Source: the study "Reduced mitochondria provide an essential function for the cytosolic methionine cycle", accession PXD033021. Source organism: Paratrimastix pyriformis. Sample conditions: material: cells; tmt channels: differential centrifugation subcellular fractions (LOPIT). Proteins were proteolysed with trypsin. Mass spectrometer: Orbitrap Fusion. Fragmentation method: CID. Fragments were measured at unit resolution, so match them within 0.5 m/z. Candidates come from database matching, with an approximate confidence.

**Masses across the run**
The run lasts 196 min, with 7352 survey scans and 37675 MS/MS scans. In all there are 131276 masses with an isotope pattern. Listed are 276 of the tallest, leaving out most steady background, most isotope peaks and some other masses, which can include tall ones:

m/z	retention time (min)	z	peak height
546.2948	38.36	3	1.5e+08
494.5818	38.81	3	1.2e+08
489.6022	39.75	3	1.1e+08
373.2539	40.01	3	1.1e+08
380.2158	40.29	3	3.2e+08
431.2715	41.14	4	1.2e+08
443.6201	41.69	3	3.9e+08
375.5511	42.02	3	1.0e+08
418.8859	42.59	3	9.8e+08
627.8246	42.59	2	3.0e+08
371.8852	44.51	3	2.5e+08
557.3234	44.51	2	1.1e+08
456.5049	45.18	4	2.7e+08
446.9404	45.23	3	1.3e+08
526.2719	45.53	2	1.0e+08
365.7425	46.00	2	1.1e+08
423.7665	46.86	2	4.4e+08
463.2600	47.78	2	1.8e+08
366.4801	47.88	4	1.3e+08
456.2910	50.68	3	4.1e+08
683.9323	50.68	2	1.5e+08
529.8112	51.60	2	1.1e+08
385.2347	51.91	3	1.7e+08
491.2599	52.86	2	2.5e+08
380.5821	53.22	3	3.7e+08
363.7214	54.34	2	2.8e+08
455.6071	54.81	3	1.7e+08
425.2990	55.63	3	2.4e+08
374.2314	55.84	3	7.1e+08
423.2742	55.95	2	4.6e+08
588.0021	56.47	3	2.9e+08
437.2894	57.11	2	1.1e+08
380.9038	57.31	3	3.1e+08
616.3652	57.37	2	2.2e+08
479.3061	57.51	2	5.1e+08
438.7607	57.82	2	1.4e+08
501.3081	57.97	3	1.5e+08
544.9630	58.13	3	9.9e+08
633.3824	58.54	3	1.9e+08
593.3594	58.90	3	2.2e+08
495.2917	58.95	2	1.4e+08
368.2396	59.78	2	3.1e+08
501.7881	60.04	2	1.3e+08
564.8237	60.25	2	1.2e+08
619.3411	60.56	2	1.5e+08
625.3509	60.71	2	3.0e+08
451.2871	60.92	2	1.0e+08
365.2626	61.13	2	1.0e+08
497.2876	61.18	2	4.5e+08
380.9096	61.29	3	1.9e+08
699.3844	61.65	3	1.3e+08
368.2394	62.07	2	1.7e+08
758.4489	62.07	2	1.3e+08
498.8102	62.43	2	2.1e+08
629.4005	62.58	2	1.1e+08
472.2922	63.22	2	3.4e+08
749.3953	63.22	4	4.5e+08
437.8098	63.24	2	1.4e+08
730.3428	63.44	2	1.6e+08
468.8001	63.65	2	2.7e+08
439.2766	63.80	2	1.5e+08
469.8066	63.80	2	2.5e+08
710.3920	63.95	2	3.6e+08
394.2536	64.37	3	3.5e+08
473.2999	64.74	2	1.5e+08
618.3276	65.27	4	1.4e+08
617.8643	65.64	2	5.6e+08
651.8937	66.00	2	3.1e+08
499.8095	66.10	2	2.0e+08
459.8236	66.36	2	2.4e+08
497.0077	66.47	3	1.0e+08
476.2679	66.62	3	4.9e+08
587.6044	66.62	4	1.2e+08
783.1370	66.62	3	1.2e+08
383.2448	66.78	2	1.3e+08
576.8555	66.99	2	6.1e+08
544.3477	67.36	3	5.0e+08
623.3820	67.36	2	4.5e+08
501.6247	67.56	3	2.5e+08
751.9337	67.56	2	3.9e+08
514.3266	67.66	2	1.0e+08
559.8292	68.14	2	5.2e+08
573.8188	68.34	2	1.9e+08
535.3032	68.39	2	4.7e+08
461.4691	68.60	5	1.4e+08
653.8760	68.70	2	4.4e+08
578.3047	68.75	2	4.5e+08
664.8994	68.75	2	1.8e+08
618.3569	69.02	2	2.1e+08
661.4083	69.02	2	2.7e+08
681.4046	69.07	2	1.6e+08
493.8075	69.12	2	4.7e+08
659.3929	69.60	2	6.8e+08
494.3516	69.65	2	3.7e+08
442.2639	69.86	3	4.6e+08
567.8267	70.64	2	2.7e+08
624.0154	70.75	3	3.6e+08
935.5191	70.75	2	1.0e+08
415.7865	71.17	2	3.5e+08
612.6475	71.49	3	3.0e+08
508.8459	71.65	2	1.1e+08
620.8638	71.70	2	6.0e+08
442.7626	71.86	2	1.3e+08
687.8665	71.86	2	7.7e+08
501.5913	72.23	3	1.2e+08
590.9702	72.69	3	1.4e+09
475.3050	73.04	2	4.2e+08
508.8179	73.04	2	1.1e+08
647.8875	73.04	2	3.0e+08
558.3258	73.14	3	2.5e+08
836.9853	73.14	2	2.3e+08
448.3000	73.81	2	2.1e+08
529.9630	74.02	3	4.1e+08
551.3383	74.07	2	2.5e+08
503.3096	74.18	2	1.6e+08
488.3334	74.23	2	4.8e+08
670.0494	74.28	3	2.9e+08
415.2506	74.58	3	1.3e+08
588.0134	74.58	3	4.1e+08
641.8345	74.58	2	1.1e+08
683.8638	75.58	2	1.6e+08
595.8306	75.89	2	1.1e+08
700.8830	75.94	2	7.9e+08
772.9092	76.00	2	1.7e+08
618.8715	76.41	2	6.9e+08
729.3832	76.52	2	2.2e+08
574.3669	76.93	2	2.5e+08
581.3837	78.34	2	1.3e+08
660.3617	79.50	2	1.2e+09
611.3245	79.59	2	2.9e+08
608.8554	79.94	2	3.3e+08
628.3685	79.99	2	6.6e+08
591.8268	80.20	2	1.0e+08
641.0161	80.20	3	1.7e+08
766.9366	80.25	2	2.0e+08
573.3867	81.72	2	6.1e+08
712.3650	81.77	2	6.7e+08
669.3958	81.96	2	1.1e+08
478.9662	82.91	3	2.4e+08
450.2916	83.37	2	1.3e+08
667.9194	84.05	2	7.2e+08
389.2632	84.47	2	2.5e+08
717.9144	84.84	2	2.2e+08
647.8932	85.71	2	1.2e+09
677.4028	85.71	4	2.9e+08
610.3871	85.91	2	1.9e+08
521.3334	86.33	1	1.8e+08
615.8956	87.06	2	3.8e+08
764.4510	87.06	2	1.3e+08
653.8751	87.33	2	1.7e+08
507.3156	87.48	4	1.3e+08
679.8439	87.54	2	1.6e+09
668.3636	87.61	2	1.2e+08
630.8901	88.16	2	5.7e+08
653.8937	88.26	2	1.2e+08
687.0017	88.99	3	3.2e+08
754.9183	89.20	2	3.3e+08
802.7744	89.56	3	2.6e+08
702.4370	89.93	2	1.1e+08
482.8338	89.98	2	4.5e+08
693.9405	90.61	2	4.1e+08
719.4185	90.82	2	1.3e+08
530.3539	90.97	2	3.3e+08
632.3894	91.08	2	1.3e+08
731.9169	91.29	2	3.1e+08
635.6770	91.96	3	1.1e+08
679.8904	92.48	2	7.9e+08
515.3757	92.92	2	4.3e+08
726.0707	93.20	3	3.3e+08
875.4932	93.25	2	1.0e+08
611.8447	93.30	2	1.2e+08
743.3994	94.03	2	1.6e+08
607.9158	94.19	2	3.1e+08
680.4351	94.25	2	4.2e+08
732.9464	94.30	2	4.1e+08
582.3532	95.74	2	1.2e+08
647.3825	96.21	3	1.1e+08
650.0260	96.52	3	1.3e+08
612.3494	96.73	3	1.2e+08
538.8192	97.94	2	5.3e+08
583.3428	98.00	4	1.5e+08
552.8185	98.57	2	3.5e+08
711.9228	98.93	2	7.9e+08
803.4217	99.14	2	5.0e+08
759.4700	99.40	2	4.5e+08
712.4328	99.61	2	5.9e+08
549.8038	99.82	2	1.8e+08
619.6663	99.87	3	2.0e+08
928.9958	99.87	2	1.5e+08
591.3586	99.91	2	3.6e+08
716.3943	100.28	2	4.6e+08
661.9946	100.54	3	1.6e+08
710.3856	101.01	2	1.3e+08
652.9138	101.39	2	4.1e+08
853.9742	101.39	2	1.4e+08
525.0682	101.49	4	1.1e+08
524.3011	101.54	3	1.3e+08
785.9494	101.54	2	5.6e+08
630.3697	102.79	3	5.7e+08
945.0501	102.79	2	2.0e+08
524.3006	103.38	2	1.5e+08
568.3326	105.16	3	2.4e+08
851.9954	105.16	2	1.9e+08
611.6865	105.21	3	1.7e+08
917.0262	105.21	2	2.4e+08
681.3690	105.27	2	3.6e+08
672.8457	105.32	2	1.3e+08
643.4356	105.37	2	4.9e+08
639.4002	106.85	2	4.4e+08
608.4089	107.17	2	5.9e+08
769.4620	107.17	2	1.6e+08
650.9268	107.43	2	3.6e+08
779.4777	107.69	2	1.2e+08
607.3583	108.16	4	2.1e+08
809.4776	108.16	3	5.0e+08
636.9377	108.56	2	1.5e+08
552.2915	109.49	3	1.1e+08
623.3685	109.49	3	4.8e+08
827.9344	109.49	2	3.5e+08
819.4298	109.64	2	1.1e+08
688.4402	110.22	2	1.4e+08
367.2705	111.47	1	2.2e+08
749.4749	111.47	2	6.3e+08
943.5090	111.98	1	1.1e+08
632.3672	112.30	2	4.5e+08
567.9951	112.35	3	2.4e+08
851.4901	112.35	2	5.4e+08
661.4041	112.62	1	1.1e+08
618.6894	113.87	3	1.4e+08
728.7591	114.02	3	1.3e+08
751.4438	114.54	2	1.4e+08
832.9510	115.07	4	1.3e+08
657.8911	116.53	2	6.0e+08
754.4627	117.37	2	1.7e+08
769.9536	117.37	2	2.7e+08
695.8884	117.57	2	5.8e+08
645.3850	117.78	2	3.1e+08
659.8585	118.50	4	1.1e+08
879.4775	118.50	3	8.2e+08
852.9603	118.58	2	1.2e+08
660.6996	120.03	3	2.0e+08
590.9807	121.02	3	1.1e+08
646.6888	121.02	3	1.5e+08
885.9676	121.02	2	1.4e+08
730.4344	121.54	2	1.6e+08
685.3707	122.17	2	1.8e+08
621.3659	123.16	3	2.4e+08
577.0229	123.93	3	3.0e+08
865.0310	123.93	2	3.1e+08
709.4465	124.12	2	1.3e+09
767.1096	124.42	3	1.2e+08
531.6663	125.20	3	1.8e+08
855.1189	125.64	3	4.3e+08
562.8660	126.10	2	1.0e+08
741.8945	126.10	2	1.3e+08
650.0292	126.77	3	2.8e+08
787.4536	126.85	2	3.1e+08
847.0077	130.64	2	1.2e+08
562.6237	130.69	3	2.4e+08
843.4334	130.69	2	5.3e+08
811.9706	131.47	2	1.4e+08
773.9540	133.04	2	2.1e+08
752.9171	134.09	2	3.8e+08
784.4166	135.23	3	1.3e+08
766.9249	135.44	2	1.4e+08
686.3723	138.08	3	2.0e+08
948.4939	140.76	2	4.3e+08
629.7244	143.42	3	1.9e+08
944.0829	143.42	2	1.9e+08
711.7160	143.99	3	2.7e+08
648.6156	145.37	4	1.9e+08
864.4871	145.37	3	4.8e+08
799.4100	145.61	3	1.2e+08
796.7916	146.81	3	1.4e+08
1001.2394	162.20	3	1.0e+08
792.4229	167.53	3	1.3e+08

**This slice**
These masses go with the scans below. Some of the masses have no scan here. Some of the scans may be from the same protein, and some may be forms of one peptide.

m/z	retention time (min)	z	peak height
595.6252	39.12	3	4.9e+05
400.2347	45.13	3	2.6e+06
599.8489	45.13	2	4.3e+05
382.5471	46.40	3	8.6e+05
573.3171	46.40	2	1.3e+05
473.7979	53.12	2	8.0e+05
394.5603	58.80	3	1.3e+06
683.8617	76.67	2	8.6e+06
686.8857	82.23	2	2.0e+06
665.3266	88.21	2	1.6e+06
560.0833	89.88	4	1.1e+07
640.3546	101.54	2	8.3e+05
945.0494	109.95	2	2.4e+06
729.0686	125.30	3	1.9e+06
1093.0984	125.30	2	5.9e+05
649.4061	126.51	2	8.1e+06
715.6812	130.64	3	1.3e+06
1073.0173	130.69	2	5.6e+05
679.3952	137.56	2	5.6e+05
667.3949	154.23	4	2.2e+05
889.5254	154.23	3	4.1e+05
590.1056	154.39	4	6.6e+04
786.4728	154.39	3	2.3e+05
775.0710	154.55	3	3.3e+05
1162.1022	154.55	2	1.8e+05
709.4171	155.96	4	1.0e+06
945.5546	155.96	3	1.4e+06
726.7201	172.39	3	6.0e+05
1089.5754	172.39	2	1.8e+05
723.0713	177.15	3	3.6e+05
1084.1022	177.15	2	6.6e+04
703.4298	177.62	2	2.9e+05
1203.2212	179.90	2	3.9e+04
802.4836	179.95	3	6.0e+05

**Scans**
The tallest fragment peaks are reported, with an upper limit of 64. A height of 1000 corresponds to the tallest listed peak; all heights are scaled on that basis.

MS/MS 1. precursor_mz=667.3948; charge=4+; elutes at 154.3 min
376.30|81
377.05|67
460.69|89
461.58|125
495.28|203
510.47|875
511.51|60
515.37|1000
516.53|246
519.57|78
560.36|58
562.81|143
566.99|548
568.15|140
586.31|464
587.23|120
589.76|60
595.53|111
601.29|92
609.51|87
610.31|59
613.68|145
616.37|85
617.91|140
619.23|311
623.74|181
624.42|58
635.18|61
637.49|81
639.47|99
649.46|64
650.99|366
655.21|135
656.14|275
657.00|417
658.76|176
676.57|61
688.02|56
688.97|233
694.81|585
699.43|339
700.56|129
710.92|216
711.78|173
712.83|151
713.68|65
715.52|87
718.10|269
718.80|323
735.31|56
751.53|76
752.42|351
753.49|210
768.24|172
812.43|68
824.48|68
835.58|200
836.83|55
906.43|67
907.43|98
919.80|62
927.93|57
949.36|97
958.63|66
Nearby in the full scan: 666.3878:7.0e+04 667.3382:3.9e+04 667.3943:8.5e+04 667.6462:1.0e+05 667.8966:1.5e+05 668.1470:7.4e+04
Best candidate: [+229.1629]-GAPLALPAVLNPGSPAGAALLAPAATR [90%]
Explained peaks:
515.37 → y5
586.31 → y6
699.43 → y7
812.43 → y8
710.92 → y16 2+
768.24 → y17 2+
824.48 → y18 2+
639.47 → b5
752.42 → b6
927.93 → b19 2+
516.53 → y5 iso1
587.23 → y6 iso1
700.56 → y7 iso1
753.49 → b6 iso1

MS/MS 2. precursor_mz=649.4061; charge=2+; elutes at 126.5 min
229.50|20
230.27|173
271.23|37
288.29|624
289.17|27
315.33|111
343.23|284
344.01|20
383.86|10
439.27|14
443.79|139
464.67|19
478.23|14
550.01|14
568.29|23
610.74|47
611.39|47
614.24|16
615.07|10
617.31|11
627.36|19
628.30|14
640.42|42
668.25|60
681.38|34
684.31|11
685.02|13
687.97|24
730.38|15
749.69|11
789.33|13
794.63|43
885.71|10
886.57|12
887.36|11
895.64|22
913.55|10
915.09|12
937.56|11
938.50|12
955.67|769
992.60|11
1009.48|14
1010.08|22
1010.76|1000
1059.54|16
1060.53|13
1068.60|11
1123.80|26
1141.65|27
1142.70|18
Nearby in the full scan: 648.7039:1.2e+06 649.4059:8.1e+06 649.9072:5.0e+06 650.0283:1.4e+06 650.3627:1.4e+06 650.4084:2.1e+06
Best candidate: [+229.1629]-IPQLLTDLR [90%]
Explained peaks:
288.29 → y2
955.67 → y8
343.23 → b1
681.38 → b4
794.63 → b5
895.64 → b6
1010.76 → b7
1123.80 → b8
271.23 → y2-NH3
315.33 → a1
640.42 → precursor-H2O 2+

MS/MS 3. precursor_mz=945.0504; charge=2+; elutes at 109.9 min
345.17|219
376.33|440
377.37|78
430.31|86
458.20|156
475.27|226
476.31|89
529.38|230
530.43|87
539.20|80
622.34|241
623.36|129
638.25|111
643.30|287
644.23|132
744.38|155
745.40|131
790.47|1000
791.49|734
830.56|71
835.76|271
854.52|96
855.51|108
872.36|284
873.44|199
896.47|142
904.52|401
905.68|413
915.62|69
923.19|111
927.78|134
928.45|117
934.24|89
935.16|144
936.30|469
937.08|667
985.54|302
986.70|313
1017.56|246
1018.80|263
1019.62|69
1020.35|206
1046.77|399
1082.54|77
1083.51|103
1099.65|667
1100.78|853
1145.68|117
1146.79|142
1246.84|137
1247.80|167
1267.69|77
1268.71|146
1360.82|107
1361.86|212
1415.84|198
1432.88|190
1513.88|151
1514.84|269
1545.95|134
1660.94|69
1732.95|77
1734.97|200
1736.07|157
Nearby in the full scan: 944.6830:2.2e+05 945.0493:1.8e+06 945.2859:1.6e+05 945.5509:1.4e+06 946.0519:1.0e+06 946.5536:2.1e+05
Best candidate: [+229.1629]-DLANTQLNPAFVK[+229.1629] [99%]
Explained peaks:
376.33 → y1
475.27 → y2
622.34 → y3
790.47 → y5
904.52 → y6
1017.56 → y7
1145.68 → y8
1246.84 → y9
1360.82 → y10
345.17 → b1
458.20 → b2
529.38 → b3
643.30 → b4
744.38 → b5
872.36 → b6
985.54 → b7
1099.65 → b8
1267.69 → b10
1513.88 → b12
854.52 → b6-H2O
1082.54 → b8-NH3
430.31 → a2
936.30 → precursor-H2O 2+
377.37 → y1 iso1
476.31 → y2 iso1
530.43 → b3 iso1
623.36 → y3 iso1
644.23 → b4 iso1
873.44 → b6 iso1

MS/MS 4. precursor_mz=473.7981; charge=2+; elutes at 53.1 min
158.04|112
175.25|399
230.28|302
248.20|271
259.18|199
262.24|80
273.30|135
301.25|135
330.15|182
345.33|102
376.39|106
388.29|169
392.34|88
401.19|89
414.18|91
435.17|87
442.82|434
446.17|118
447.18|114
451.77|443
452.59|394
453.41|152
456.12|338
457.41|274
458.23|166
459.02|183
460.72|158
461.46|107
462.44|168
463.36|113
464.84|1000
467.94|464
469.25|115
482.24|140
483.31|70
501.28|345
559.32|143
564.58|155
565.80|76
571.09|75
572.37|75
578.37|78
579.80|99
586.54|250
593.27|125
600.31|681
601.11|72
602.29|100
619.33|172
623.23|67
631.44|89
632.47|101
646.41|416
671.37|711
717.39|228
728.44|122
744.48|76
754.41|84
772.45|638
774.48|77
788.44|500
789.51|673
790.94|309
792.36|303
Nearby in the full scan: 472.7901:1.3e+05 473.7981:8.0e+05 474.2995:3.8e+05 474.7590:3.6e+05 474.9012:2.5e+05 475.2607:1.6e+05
Best candidate: unknown

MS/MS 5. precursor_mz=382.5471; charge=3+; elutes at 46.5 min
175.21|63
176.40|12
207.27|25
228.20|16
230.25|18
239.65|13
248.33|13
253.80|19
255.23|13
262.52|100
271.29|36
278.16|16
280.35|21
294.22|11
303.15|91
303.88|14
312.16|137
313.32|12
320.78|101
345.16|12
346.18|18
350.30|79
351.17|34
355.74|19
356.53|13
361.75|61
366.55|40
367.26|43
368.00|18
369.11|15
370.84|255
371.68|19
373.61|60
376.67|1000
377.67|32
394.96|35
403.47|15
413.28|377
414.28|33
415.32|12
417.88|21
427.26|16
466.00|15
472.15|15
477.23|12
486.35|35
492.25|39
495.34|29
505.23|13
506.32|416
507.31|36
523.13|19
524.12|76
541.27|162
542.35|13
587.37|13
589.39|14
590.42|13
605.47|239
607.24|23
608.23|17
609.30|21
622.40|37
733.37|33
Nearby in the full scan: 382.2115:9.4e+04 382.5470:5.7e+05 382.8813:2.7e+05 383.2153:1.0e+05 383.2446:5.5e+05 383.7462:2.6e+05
Best candidate: [+229.1629]-FEVQTHR [99%]
Explained peaks:
175.21 → y1
312.16 → y2
413.28 → y3
207.27 → y3 2+
541.27 → y4
271.29 → y4 2+
320.78 → y5 2+
506.32 → b2
605.47 → b3
303.15 → b3 2+
733.37 → b4
367.26 → b4 2+
417.88 → b5 2+
486.35 → b6 2+
622.40 → y5-H2O
262.52 → y4-H2O 2+ or y4-NH3 2+
376.67 → precursor-H2O 3+
414.28 → y3 iso1
507.31 → b2 iso1
542.35 → y4 iso1

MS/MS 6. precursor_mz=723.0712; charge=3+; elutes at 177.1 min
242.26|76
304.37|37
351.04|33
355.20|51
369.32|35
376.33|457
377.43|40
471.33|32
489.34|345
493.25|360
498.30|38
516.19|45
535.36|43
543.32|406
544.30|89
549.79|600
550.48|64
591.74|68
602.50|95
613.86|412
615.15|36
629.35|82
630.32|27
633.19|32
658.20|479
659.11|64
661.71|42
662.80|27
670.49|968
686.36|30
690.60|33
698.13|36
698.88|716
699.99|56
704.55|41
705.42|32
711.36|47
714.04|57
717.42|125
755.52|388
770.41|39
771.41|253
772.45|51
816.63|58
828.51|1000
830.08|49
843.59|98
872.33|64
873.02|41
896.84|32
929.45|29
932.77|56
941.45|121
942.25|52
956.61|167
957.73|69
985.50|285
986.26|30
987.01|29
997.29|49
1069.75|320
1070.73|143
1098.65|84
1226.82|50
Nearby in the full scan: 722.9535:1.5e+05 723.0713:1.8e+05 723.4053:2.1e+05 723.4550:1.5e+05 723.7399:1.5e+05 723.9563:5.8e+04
Best candidate: [+229.1629]-LVDEWLLQLGLDPAAER [99%]
Explained peaks:
304.37 → y2
543.32 → y5
658.20 → y6
771.41 → y7
828.51 → y8
941.45 → y9
471.33 → y9 2+
1069.75 → y10
535.36 → y10 2+
591.74 → y11 2+
686.36 → b4
872.33 → b5
985.50 → b6
493.25 → b6 2+
1098.65 → b7
549.79 → b7 2+
1226.82 → b8
613.86 → b8 2+
670.49 → b9 2+
698.88 → b10 2+
755.52 → b11 2+
932.77 → b15 2+
997.29 → b16 2+
717.42 → precursor-H2O 3+
544.30 → y5 iso1
659.11 → y6 iso1
772.45 → y7 iso1
1070.73 → y10 iso1

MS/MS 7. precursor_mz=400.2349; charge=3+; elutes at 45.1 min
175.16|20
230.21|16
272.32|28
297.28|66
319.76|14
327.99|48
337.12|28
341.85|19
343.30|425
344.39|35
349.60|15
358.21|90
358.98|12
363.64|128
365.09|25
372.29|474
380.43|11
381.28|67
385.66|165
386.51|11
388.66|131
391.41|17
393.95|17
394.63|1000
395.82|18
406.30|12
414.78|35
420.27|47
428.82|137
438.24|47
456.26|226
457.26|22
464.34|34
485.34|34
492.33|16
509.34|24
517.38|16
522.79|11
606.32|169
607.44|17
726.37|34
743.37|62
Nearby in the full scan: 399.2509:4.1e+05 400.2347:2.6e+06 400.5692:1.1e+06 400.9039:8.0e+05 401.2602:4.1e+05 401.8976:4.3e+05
Best candidate: [+229.1629]-YVNHIAPR [90%]
Explained peaks:
175.16 → y1
343.30 → y3
456.26 → y4
297.28 → y5 2+
606.32 → b3
743.37 → b4
372.29 → b4 2+
428.82 → b5 2+
726.37 → b4-NH3
363.64 → b4-NH3 2+ or b4-H2O 2+
457.26 → y4 iso1
607.44 → b3 iso1

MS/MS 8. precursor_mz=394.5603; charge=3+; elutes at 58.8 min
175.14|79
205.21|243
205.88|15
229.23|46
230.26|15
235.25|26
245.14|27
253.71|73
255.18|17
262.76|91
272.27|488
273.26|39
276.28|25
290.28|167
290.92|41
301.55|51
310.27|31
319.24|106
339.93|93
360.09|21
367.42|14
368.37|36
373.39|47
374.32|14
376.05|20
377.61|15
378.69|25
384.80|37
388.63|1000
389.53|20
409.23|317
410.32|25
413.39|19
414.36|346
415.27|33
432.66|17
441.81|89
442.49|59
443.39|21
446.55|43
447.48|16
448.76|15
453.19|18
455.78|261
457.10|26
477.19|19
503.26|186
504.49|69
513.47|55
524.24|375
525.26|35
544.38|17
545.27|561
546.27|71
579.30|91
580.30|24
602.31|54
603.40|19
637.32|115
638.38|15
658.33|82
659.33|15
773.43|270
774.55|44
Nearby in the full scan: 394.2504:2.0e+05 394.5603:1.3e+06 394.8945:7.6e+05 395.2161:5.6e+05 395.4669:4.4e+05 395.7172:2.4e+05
Best candidate: [+229.1629]-ALMLDHPR [99%]
Explained peaks:
175.14 → y1
272.27 → y2
409.23 → y3
205.21 → y3 2+
524.24 → y4
262.76 → y4 2+
637.32 → y5
319.24 → y5 2+
384.80 → y6 2+
414.36 → b2
545.27 → b3
658.33 → b4
773.43 → b5
455.78 → b6 2+
388.63 → precursor-H2O 3+
410.32 → y3 iso1
415.27 → b2 iso1
525.26 → y4 iso1
546.27 → b3 iso1
638.38 → y5 iso1
659.33 → b4 iso1
774.55 → b5 iso1

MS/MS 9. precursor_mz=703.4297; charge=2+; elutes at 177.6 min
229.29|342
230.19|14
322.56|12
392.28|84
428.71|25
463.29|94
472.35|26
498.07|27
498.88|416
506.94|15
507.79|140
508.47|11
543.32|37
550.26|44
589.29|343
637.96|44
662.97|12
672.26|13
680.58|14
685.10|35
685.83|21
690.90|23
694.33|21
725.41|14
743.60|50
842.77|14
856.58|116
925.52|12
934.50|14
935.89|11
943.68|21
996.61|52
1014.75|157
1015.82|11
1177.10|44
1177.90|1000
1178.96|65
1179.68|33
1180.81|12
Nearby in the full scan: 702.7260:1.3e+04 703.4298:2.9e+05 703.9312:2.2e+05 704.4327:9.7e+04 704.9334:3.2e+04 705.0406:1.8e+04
Best candidate: [+229.1629]-TLVSLISAYPL [99%]
Explained peaks:
229.29 → y2
392.28 → y3
463.29 → y4
550.26 → y5
543.32 → b3
743.60 → b5
856.58 → b6
943.68 → b7
1014.75 → b8
1177.90 → b9
996.61 → b8-H2O
1015.82 → b8 iso1
1178.96 → b9 iso1

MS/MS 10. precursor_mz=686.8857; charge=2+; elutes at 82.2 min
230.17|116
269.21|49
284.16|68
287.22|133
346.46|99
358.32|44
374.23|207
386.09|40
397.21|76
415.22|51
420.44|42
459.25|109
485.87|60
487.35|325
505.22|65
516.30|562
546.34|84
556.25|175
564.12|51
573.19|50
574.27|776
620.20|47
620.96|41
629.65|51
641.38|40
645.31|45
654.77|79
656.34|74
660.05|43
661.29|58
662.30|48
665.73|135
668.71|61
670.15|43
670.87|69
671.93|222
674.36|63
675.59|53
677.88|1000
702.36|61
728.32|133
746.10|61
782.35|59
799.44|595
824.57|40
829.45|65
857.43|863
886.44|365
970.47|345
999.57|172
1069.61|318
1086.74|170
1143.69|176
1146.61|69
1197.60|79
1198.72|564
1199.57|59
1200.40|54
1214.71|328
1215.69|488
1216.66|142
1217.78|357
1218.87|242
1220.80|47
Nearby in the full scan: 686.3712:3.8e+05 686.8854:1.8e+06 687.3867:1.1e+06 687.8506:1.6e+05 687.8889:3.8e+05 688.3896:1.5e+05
Best candidate: [+229.1629]-GSLSPGELVER [99%]
Explained peaks:
516.30 → y4
645.31 → y5
702.36 → y6
799.44 → y7
886.44 → y8
999.57 → y9
1086.74 → y10
287.22 → b1
374.23 → b2
487.35 → b3
574.27 → b4
728.32 → b6
857.43 → b7
970.47 → b8
1069.61 → b9
1198.72 → b10
782.35 → y7-NH3
556.25 → b4-H2O
459.25 → a3
546.34 → a4
829.45 → a7
677.88 → precursor-H2O 2+
1199.57 → b10 iso1

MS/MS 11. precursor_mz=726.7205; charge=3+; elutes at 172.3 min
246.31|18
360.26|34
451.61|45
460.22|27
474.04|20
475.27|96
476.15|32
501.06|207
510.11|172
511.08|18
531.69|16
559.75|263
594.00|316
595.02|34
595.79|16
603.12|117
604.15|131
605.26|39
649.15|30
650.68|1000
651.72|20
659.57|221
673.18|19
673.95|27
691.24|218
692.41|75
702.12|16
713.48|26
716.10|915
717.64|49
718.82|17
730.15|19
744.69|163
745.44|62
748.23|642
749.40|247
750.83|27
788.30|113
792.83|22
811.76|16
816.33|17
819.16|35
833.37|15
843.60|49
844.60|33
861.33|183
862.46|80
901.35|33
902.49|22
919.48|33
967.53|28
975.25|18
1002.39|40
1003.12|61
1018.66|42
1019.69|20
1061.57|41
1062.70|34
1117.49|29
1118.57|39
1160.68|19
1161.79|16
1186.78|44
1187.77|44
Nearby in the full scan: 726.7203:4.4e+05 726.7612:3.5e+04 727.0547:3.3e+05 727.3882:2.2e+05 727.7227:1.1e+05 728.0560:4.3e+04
Best candidate: [+229.1629]-MLSWATVVSLLGSEDNAR [99%]
Explained peaks:
360.26 → y3
475.27 → y4
604.15 → y5
691.24 → y6
748.23 → y7
861.33 → y8
1061.57 → y10
919.48 → b6
1117.49 → b8
559.75 → b8 2+
603.12 → b9 2+
659.57 → b10 2+
716.10 → b11 2+
744.69 → b12 2+
788.30 → b13 2+
1002.39 → b17 2+
594.00 → b9-H2O 2+
650.68 → b10-H2O 2+
476.15 → y4 iso1
605.26 → y5 iso1
692.41 → y6 iso1
749.40 → y7 iso1
862.46 → y8 iso1
1062.70 → y10 iso1

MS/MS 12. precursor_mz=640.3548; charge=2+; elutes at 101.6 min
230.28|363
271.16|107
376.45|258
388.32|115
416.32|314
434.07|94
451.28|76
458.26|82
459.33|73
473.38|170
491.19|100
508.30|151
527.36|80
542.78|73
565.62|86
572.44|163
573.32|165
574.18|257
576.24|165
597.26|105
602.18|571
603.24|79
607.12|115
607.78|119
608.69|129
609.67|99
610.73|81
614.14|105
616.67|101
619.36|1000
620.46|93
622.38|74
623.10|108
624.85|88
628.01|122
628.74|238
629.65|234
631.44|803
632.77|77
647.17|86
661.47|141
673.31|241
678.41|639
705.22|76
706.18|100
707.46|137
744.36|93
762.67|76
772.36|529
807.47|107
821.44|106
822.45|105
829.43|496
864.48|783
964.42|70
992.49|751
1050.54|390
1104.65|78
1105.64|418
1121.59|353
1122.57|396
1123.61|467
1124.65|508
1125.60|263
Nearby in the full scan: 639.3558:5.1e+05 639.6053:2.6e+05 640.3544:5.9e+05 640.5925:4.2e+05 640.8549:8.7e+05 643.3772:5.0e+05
Best candidate: [+229.1629]-WGEAVGYLR [99%]
Explained peaks:
451.28 → y3
508.30 → y4
678.41 → y6
807.47 → y7
864.48 → y8
416.32 → b1
473.38 → b2
602.18 → b3
673.31 → b4
772.36 → b5
829.43 → b6
992.49 → b7
1105.64 → b8
271.16 → y2-NH3
388.32 → a1
964.42 → a7
631.44 → precursor-H2O 2+
603.24 → b3 iso1

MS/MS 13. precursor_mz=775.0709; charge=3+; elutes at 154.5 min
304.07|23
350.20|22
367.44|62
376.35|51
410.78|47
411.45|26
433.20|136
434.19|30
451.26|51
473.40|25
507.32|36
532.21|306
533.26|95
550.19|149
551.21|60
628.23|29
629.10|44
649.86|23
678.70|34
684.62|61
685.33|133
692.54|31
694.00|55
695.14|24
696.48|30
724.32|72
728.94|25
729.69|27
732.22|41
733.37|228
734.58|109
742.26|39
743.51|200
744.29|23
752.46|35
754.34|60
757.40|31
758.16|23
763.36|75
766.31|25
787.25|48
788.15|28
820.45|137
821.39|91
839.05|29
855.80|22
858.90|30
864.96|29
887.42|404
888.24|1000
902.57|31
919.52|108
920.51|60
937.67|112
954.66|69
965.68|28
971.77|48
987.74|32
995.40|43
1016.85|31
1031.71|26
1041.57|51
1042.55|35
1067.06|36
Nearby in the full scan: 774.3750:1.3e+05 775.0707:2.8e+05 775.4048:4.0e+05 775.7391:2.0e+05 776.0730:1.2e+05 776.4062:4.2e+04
Best candidate: [+42.0106]-SYGTVPSDEVITIVSPEMK[+229.1629] [99%]
Explained peaks:
376.35 → y1
507.32 → y2
733.37 → y4
820.45 → y5
919.52 → y6
839.05 → y13 2+
887.42 → y14 2+
987.74 → y16 2+
350.20 → b3
451.26 → b4
550.19 → b5
433.20 → b4-H2O
532.21 → b5-H2O
743.51 → b14-H2O 2+
434.19 → b4-H2O iso1
533.26 → b5-H2O iso1
551.21 → b5 iso1
821.39 → y5 iso1
920.51 → y6 iso1

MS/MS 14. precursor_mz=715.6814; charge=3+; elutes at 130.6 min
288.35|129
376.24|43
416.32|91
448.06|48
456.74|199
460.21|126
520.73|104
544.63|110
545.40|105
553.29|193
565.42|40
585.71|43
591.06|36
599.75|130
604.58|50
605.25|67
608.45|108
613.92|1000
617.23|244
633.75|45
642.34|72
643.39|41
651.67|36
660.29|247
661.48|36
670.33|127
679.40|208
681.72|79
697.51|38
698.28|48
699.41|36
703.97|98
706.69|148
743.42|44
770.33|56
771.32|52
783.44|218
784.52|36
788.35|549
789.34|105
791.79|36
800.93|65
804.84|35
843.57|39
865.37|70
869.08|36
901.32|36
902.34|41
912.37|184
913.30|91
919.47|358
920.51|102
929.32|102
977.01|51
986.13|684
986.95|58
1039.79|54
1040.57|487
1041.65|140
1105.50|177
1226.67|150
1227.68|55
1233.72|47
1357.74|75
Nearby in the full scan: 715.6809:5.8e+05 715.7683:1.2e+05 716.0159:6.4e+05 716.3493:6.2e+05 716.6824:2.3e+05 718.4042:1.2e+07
Best candidate: [+229.1629]-YYNLEQWMQDEQIR [99%]
Explained peaks:
288.35 → y2
416.32 → y3
660.29 → y5
788.35 → y6
919.47 → y7
460.21 → y7 2+
1105.50 → y8
553.29 → y8 2+
1233.72 → y9
617.23 → y9 2+
681.72 → y10 2+
670.33 → b3
783.44 → b4
912.37 → b5
456.74 → b5 2+
1040.57 → b6
520.73 → b6 2+
1226.67 → b7
613.92 → b7 2+
1357.74 → b8
679.40 → b8 2+
743.42 → b9 2+
800.93 → b10 2+
865.37 → b11 2+
929.32 → b12 2+
986.13 → b13 2+
770.33 → y6-H2O
608.45 → y9-H2O 2+
977.01 → b13-H2O 2+
661.48 → y5 iso1
784.52 → b4 iso1
789.34 → y6 iso1
913.30 → b5 iso1
920.51 → y7 iso1
1041.65 → b6 iso1
1227.68 → b7 iso1

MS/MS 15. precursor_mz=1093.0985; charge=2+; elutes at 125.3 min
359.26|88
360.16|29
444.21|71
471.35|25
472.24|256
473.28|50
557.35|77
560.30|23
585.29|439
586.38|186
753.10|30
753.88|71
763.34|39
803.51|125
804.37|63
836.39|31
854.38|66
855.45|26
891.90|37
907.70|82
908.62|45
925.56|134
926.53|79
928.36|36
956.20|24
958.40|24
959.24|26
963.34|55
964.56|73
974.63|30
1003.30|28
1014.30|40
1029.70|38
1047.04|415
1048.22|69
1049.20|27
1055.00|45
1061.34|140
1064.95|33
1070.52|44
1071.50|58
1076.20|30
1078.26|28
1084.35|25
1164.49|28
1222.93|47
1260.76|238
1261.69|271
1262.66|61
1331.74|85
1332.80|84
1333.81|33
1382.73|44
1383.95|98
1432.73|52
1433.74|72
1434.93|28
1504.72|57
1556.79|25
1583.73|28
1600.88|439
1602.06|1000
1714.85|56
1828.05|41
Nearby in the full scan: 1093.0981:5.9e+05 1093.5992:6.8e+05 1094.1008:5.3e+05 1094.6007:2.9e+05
Best candidate: [+229.1629]-ELLPATAPSLC[+57.0215]PPVYTAR [99%]
Explained peaks:
803.51 → y7
963.34 → y8
1260.76 → y11
1331.74 → y12
1432.73 → y13
1600.88 → y15
359.26 → b1
472.24 → b2
585.29 → b3
854.38 → b6
925.56 → b7
1222.93 → b10
1382.73 → b11
907.70 → b7-H2O
444.21 → a2
557.35 → a3
1084.35 → precursor-H2O 2+
360.16 → b1 iso1
473.28 → b2 iso1
586.38 → b3 iso1
804.37 → y7 iso1
855.45 → b6 iso1
908.62 → b7-H2O iso1
926.53 → b7 iso1
1332.80 → y12 iso1

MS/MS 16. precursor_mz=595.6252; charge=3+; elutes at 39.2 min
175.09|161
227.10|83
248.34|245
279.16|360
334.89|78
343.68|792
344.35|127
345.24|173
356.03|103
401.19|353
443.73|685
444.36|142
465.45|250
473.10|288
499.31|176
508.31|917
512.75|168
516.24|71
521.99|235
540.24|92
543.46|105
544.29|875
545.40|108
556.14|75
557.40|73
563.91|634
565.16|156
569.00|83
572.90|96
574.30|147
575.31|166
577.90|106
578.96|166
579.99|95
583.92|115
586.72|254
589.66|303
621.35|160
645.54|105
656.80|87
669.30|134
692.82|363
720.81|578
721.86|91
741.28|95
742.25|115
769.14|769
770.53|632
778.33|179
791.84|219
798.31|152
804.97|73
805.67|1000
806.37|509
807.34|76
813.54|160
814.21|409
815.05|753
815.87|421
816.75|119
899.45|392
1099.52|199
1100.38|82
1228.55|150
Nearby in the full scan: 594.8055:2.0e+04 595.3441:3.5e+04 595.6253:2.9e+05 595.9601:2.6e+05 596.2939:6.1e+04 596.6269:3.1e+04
Best candidate: [+229.1629]-DGAAPEEAEERPER [99%]
Explained peaks:
175.09 → y1
401.19 → y3
557.40 → y4
279.16 → y4 2+
343.68 → y5 2+
443.73 → y7 2+
508.31 → y8 2+
572.90 → y9 2+
621.35 → y10 2+
656.80 → y11 2+
720.81 → y13 2+
345.24 → b1
473.10 → b3
544.29 → b4
770.53 → b6
899.45 → b7
1099.52 → b9
1228.55 → b10
741.28 → b12 2+
805.67 → b13 2+
540.24 → y4-NH3
669.30 → y5-NH3
334.89 → y5-H2O 2+
798.31 → y6-NH3
499.31 → y8-H2O 2+
516.24 → a4
692.82 → b11 2+ or y12 2+
589.66 → precursor-H2O 3+
545.40 → b4 iso1
1100.38 → b9 iso1

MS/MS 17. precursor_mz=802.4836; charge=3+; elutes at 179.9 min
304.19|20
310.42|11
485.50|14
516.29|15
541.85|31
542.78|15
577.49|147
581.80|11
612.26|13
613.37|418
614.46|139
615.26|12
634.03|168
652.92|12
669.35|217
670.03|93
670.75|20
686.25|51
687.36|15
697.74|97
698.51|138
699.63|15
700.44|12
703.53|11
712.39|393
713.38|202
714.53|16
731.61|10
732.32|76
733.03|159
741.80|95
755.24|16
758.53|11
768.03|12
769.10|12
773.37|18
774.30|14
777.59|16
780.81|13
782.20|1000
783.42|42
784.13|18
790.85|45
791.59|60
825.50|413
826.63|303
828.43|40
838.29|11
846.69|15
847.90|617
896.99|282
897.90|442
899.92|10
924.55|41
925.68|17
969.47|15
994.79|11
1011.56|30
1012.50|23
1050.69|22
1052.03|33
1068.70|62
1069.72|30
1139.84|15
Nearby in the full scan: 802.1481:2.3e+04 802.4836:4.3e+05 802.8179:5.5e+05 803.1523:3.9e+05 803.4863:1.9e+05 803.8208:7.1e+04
Best candidate: [+229.1629]-NTAGISPVLALAGSVLVPVIER [99%]
Explained peaks:
304.19 → y2
613.37 → y5
712.39 → y6
825.50 → y7
924.55 → y8
1011.56 → y9
1068.70 → y10
686.25 → b5
541.85 → b9 2+
577.49 → b10 2+
634.03 → b11 2+
697.74 → b13 2+
741.80 → b14 2+
790.85 → b15 2+
847.90 → b16 2+
896.99 → b17 2+
1050.69 → y10-H2O
732.32 → b14-H2O 2+
782.20 → b15-H2O 2+
669.35 → b12 2+ or b5-NH3
614.46 → y5 iso1
687.36 → b5 iso1
713.38 → y6 iso1
925.68 → y8 iso1
1012.50 → y9 iso1
1069.72 → y10 iso1

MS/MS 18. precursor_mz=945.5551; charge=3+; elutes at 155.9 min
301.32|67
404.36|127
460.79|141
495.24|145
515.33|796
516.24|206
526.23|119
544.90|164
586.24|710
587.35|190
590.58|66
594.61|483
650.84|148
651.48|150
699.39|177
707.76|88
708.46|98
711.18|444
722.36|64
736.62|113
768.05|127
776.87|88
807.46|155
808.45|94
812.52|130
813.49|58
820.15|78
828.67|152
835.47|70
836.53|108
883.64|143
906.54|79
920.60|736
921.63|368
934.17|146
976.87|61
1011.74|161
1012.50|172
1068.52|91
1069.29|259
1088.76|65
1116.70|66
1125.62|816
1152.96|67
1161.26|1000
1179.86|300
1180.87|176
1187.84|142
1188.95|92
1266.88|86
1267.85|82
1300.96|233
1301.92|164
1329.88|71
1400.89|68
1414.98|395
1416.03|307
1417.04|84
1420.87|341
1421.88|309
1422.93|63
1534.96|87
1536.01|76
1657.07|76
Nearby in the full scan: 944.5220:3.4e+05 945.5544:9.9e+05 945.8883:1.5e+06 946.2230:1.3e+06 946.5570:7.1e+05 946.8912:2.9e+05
Against scan 1, the neutral mass is about 168.09 Da heavier. Recurring here: scan 1's y5, y6, y7, y8, y16 2+ and y17 2+. Moved by the same mass: that scan's b5 to 807.46 (b7 here), b6 to 920.60 (b8 here).
Best candidate: [+229.1629]-APGAPLALPAVLNPGSPAGAALLAPAATR [99%]
Explained peaks:
515.33 → y5
586.24 → y6
699.39 → y7
812.52 → y8
883.64 → y9
1011.74 → y11
1179.86 → y13
590.58 → y13 2+
1266.88 → y14
1420.87 → y16
711.18 → y16 2+
1534.96 → y17
768.05 → y17 2+
301.32 → b1
526.23 → b4
736.62 → b6
807.46 → b7
404.36 → b7 2+
920.60 → b8
1088.76 → b10
544.90 → b10 2+
1187.84 → b11
594.61 → b11 2+
1300.96 → b12
1414.98 → b13
828.67 → b16 2+
976.87 → b20 2+
1012.50 → b21 2+
1068.52 → b22 2+
1125.62 → b23 2+
516.24 → y5 iso1
587.35 → y6 iso1
808.45 → b7 iso1
813.49 → y8 iso1
921.63 → b8 iso1
1180.87 → y13 iso1
1188.95 → b11 iso1
1301.92 → b12 iso1
1416.03 → b13 iso1
1421.88 → y16 iso1
1536.01 → y17 iso1

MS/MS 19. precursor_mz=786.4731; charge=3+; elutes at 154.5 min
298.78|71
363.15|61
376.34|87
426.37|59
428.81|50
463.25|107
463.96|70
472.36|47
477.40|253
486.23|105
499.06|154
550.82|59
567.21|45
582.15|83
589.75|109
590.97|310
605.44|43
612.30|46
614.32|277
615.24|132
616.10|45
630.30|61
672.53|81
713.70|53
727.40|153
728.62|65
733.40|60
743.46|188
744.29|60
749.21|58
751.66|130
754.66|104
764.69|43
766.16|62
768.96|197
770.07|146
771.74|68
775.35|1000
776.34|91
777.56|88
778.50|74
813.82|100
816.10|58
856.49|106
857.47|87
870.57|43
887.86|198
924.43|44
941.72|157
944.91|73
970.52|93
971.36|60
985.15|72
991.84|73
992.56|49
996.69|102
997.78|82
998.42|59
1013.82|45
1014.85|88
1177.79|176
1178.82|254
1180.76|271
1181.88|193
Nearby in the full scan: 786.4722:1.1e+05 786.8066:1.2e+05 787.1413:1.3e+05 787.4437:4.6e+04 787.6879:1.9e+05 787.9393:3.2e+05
Compared with scan 9, this peptide measures about 951.55 Da heavier. The peaks in common include that scan's b5, b6 and b9. Shifted by that mass: scan 9's y2 to 1180.76 (y8 here).
Best candidate: [+229.1629]-TLVSLISAYPLGWIHTK[+229.1629] [99%]
Explained peaks:
376.34 → y1
477.40 → y2
614.32 → y3
727.40 → y4
970.52 → y6
1180.76 → y8
590.97 → y8 2+
672.53 → y9 2+
751.66 → y11 2+
630.30 → b4
743.46 → b5
856.49 → b6
1177.79 → b9
589.75 → b9 2+
816.10 → b13 2+
612.30 → b4-H2O
615.24 → y3 iso1
744.29 → b5 iso1
971.36 → y6 iso1
1181.88 → y8 iso1

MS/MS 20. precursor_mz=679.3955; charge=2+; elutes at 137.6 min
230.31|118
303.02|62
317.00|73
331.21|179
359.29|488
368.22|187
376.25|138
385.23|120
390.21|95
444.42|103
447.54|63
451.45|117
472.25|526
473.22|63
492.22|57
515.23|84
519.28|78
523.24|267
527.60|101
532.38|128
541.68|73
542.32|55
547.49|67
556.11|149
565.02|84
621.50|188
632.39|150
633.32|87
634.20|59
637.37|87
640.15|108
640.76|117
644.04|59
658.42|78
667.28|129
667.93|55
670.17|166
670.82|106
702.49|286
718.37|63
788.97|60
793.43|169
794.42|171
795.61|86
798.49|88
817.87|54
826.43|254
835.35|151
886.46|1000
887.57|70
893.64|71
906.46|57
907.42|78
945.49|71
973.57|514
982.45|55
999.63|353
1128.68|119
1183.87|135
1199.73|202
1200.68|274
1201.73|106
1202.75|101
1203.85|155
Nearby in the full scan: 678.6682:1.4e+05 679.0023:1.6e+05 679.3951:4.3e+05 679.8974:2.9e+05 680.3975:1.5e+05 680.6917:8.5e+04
Best candidate: [+229.1629]-ELPAWFPLR [99%]
Explained peaks:
385.23 → y3
532.38 → y4
718.37 → y5
886.46 → y7
999.63 → y8
359.29 → b1
472.25 → b2
826.43 → b5
973.57 → b6
1183.87 → b8
368.22 → y3-NH3
515.23 → y4-NH3
982.45 → y8-NH3
331.21 → a1
444.42 → a2
945.49 → a6
473.22 → b2 iso1
887.57 → y7 iso1

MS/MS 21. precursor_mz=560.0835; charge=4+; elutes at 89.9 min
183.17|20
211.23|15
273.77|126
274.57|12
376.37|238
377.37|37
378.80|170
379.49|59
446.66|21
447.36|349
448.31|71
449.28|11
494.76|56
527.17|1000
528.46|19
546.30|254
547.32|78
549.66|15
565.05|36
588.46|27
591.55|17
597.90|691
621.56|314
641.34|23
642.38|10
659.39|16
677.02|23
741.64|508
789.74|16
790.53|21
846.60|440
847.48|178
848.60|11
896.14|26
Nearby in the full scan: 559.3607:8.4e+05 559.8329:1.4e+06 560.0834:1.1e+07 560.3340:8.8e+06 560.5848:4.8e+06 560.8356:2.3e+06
Best candidate: unknown

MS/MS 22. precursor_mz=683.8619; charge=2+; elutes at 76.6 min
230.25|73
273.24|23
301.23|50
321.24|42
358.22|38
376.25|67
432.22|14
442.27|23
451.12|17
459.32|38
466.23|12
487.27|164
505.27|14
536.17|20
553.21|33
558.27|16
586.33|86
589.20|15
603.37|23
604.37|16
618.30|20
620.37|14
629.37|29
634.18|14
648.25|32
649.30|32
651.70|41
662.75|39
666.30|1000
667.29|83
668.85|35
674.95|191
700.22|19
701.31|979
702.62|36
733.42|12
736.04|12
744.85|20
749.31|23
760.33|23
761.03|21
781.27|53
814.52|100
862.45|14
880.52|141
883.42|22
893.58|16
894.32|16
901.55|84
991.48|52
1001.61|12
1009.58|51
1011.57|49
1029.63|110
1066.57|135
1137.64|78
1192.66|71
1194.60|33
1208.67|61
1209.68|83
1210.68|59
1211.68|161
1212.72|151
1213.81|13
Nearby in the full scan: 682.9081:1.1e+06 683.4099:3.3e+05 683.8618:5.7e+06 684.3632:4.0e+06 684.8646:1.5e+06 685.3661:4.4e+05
Best candidate: [+229.1629]-AGEVDLSQYR [99%]
Explained peaks:
553.21 → y4
666.30 → y5
880.52 → y7
1009.58 → y8
1066.57 → y9
301.23 → b1
358.22 → b2
487.27 → b3
586.33 → b4
701.31 → b5
814.52 → b6
901.55 → b7
1029.63 → b8
1192.66 → b9
321.24 → y2-NH3
991.48 → y8-H2O
1011.57 → b8-H2O
273.24 → a1
459.32 → a3
674.95 → precursor-H2O 2+
667.29 → y5 iso1

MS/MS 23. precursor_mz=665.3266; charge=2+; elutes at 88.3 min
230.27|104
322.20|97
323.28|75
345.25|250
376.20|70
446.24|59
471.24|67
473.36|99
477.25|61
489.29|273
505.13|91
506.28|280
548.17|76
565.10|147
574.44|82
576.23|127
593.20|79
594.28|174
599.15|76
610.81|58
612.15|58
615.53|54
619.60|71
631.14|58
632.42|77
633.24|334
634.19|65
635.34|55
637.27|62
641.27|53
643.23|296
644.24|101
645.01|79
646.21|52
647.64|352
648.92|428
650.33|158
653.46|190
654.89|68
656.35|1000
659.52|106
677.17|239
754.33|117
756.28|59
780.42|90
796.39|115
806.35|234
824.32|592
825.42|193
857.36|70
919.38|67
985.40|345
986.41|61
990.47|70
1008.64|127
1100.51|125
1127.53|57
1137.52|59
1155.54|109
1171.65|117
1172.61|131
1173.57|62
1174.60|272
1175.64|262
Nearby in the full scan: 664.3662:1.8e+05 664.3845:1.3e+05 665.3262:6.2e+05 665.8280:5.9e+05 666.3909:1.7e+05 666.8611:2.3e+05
Best candidate: [+229.1629]-DC[+57.0215]ATFPSFR [99%]
Explained peaks:
322.20 → y2
506.28 → y4
653.46 → y5
754.33 → y6
825.42 → y7
985.40 → y8
345.25 → b1
505.13 → b2
576.23 → b3
677.17 → b4
824.32 → b5
1155.54 → b8
489.29 → y4-NH3
806.35 → b5-H2O
990.47 → b7-H2O
1137.52 → b8-H2O
477.25 → a2
548.17 → a3
796.39 → a5
1127.53 → a8
656.35 → precursor-H2O 2+
986.41 → y8 iso1

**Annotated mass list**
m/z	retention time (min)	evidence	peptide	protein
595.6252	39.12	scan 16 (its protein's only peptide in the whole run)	[+229.1629]-DGAAPEEAEERPER	Cobalamin biosynthesis protein CobT (A0ABQ8UVF1) (rests on one peptide)
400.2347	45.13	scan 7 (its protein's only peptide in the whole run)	[+229.1629]-YVNHIAPR	DNA helicase (A0ABQ8UY60) (rests on one peptide)
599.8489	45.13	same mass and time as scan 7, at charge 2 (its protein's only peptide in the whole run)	[+229.1629]-YVNHIAPR	DNA helicase (A0ABQ8UY60) (rests on one peptide)
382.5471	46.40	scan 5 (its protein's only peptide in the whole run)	[+229.1629]-FEVQTHR	Uncharacterized protein (A0ABQ8UVR0) (rests on one peptide)
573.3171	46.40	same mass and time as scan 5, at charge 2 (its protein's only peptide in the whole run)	[+229.1629]-FEVQTHR	Uncharacterized protein (A0ABQ8UVR0) (rests on one peptide)
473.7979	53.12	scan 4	unassigned	-
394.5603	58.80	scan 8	[+229.1629]-ALMLDHPR	RNA exonuclease 4 (A0ABQ8UWB7)
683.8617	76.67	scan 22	[+229.1629]-AGEVDLSQYR	Brix domain (A0ABQ8U9Y7)
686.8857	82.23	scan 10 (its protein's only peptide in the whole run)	[+229.1629]-GSLSPGELVER	Uncharacterized protein (A0ABQ8UDC2) (rests on one peptide)
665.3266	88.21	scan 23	[+229.1629]-DC[+57.0215]ATFPSFR	RNA exonuclease 4 (A0ABQ8UWB7)
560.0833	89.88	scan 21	unassigned	-
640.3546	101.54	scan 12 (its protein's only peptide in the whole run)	[+229.1629]-WGEAVGYLR	BRO1-like domain (A0ABQ8UWQ6) (rests on one peptide)
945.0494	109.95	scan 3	[+229.1629]-DLANTQLNPAFVK[+229.1629]	Brix domain (A0ABQ8U9Y7)
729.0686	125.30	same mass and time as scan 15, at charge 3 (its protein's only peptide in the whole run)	[+229.1629]-ELLPATAPSLC[+57.0215]PPVYTAR	HXXEE domain-containing protein (A0ABQ8USN9) (rests on one peptide)
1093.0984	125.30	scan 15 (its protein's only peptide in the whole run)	[+229.1629]-ELLPATAPSLC[+57.0215]PPVYTAR	HXXEE domain-containing protein (A0ABQ8USN9) (rests on one peptide)
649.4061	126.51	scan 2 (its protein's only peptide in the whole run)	[+229.1629]-IPQLLTDLR	Activator of Hsp90 ATPase AHSA1-like N-terminal domain-containing protein (A0ABQ8UR14) (rests on one peptide)
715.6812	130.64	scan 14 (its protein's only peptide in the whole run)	[+229.1629]-YYNLEQWMQDEQIR	Uncharacterized protein (A0ABQ8URG2) (rests on one peptide)
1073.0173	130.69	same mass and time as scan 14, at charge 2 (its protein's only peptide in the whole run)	[+229.1629]-YYNLEQWMQDEQIR	Uncharacterized protein (A0ABQ8URG2) (rests on one peptide)
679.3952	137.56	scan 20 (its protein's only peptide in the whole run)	[+229.1629]-ELPAWFPLR	LBP / BPI / CETP family (A0ABQ8U412) (rests on one peptide)
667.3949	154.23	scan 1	[+229.1629]-GAPLALPAVLNPGSPAGAALLAPAATR	Ribosomal RNA-processing protein 43 (A0ABQ8UUM0)
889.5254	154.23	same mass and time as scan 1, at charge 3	[+229.1629]-GAPLALPAVLNPGSPAGAALLAPAATR	Ribosomal RNA-processing protein 43 (A0ABQ8UUM0)
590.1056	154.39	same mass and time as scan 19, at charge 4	[+229.1629]-TLVSLISAYPLGWIHTK[+229.1629]	Membrane bound O-acyl transferase family protein (A0ABQ8ULN4)
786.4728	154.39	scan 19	[+229.1629]-TLVSLISAYPLGWIHTK[+229.1629]	Membrane bound O-acyl transferase family protein (A0ABQ8ULN4)
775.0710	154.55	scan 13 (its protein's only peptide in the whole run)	[+42.0106]-SYGTVPSDEVITIVSPEMK[+229.1629]	Transmembrane amino acid transporter (A0ABQ8UWD5) (rests on one peptide)
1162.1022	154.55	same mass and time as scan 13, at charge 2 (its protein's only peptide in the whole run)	[+42.0106]-SYGTVPSDEVITIVSPEMK[+229.1629]	Transmembrane amino acid transporter (A0ABQ8UWD5) (rests on one peptide)
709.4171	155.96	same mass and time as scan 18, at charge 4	[+229.1629]-APGAPLALPAVLNPGSPAGAALLAPAATR	Ribosomal RNA-processing protein 43 (A0ABQ8UUM0)
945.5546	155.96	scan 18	[+229.1629]-APGAPLALPAVLNPGSPAGAALLAPAATR	Ribosomal RNA-processing protein 43 (A0ABQ8UUM0)
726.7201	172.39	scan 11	[+229.1629]-MLSWATVVSLLGSEDNAR	Membrane bound O-acyl transferase family protein (A0ABQ8ULN4)
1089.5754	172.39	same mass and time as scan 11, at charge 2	[+229.1629]-MLSWATVVSLLGSEDNAR	Membrane bound O-acyl transferase family protein (A0ABQ8ULN4)
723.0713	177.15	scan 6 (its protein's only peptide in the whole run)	[+229.1629]-LVDEWLLQLGLDPAAER	Ribonuclease CAF1 (A0ABQ8UKJ9) (rests on one peptide)
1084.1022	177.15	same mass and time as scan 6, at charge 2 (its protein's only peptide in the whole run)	[+229.1629]-LVDEWLLQLGLDPAAER	Ribonuclease CAF1 (A0ABQ8UKJ9) (rests on one peptide)
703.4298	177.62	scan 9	[+229.1629]-TLVSLISAYPL	Membrane bound O-acyl transferase family protein (A0ABQ8ULN4)
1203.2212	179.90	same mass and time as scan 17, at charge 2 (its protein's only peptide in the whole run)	[+229.1629]-NTAGISPVLALAGSVLVPVIER	EGF-like domain-containing protein (A0ABQ8ULU9) (rests on one peptide)
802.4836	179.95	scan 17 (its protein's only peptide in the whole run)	[+229.1629]-NTAGISPVLALAGSVLVPVIER	EGF-like domain-containing protein (A0ABQ8ULU9) (rests on one peptide)

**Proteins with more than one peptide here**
- Scans 1 and 18: 2 peptides of Ribosomal RNA-processing protein 43 (PAPYR_3458, A0ABQ8UUM0). These scans cover residues 285-313 of its 351 residues.
- Scans 3 and 22: 2 peptides of Brix domain (PAPYR_10526, A0ABQ8U9Y7). These scans cover residues 117-129 and 214-223 of its 232 residues.
- Scans 8 and 23: 2 peptides of RNA exonuclease 4 (PAPYR_84, A0ABQ8UWB7). These scans cover residues 1154-1161 and 1166-1174 of its 1278 residues.
- Scans 9, 11 and 19: 3 peptides of Membrane bound O-acyl transferase family protein (PAPYR_6822, A0ABQ8ULN4). These scans cover residues 1-35 of its 539 residues.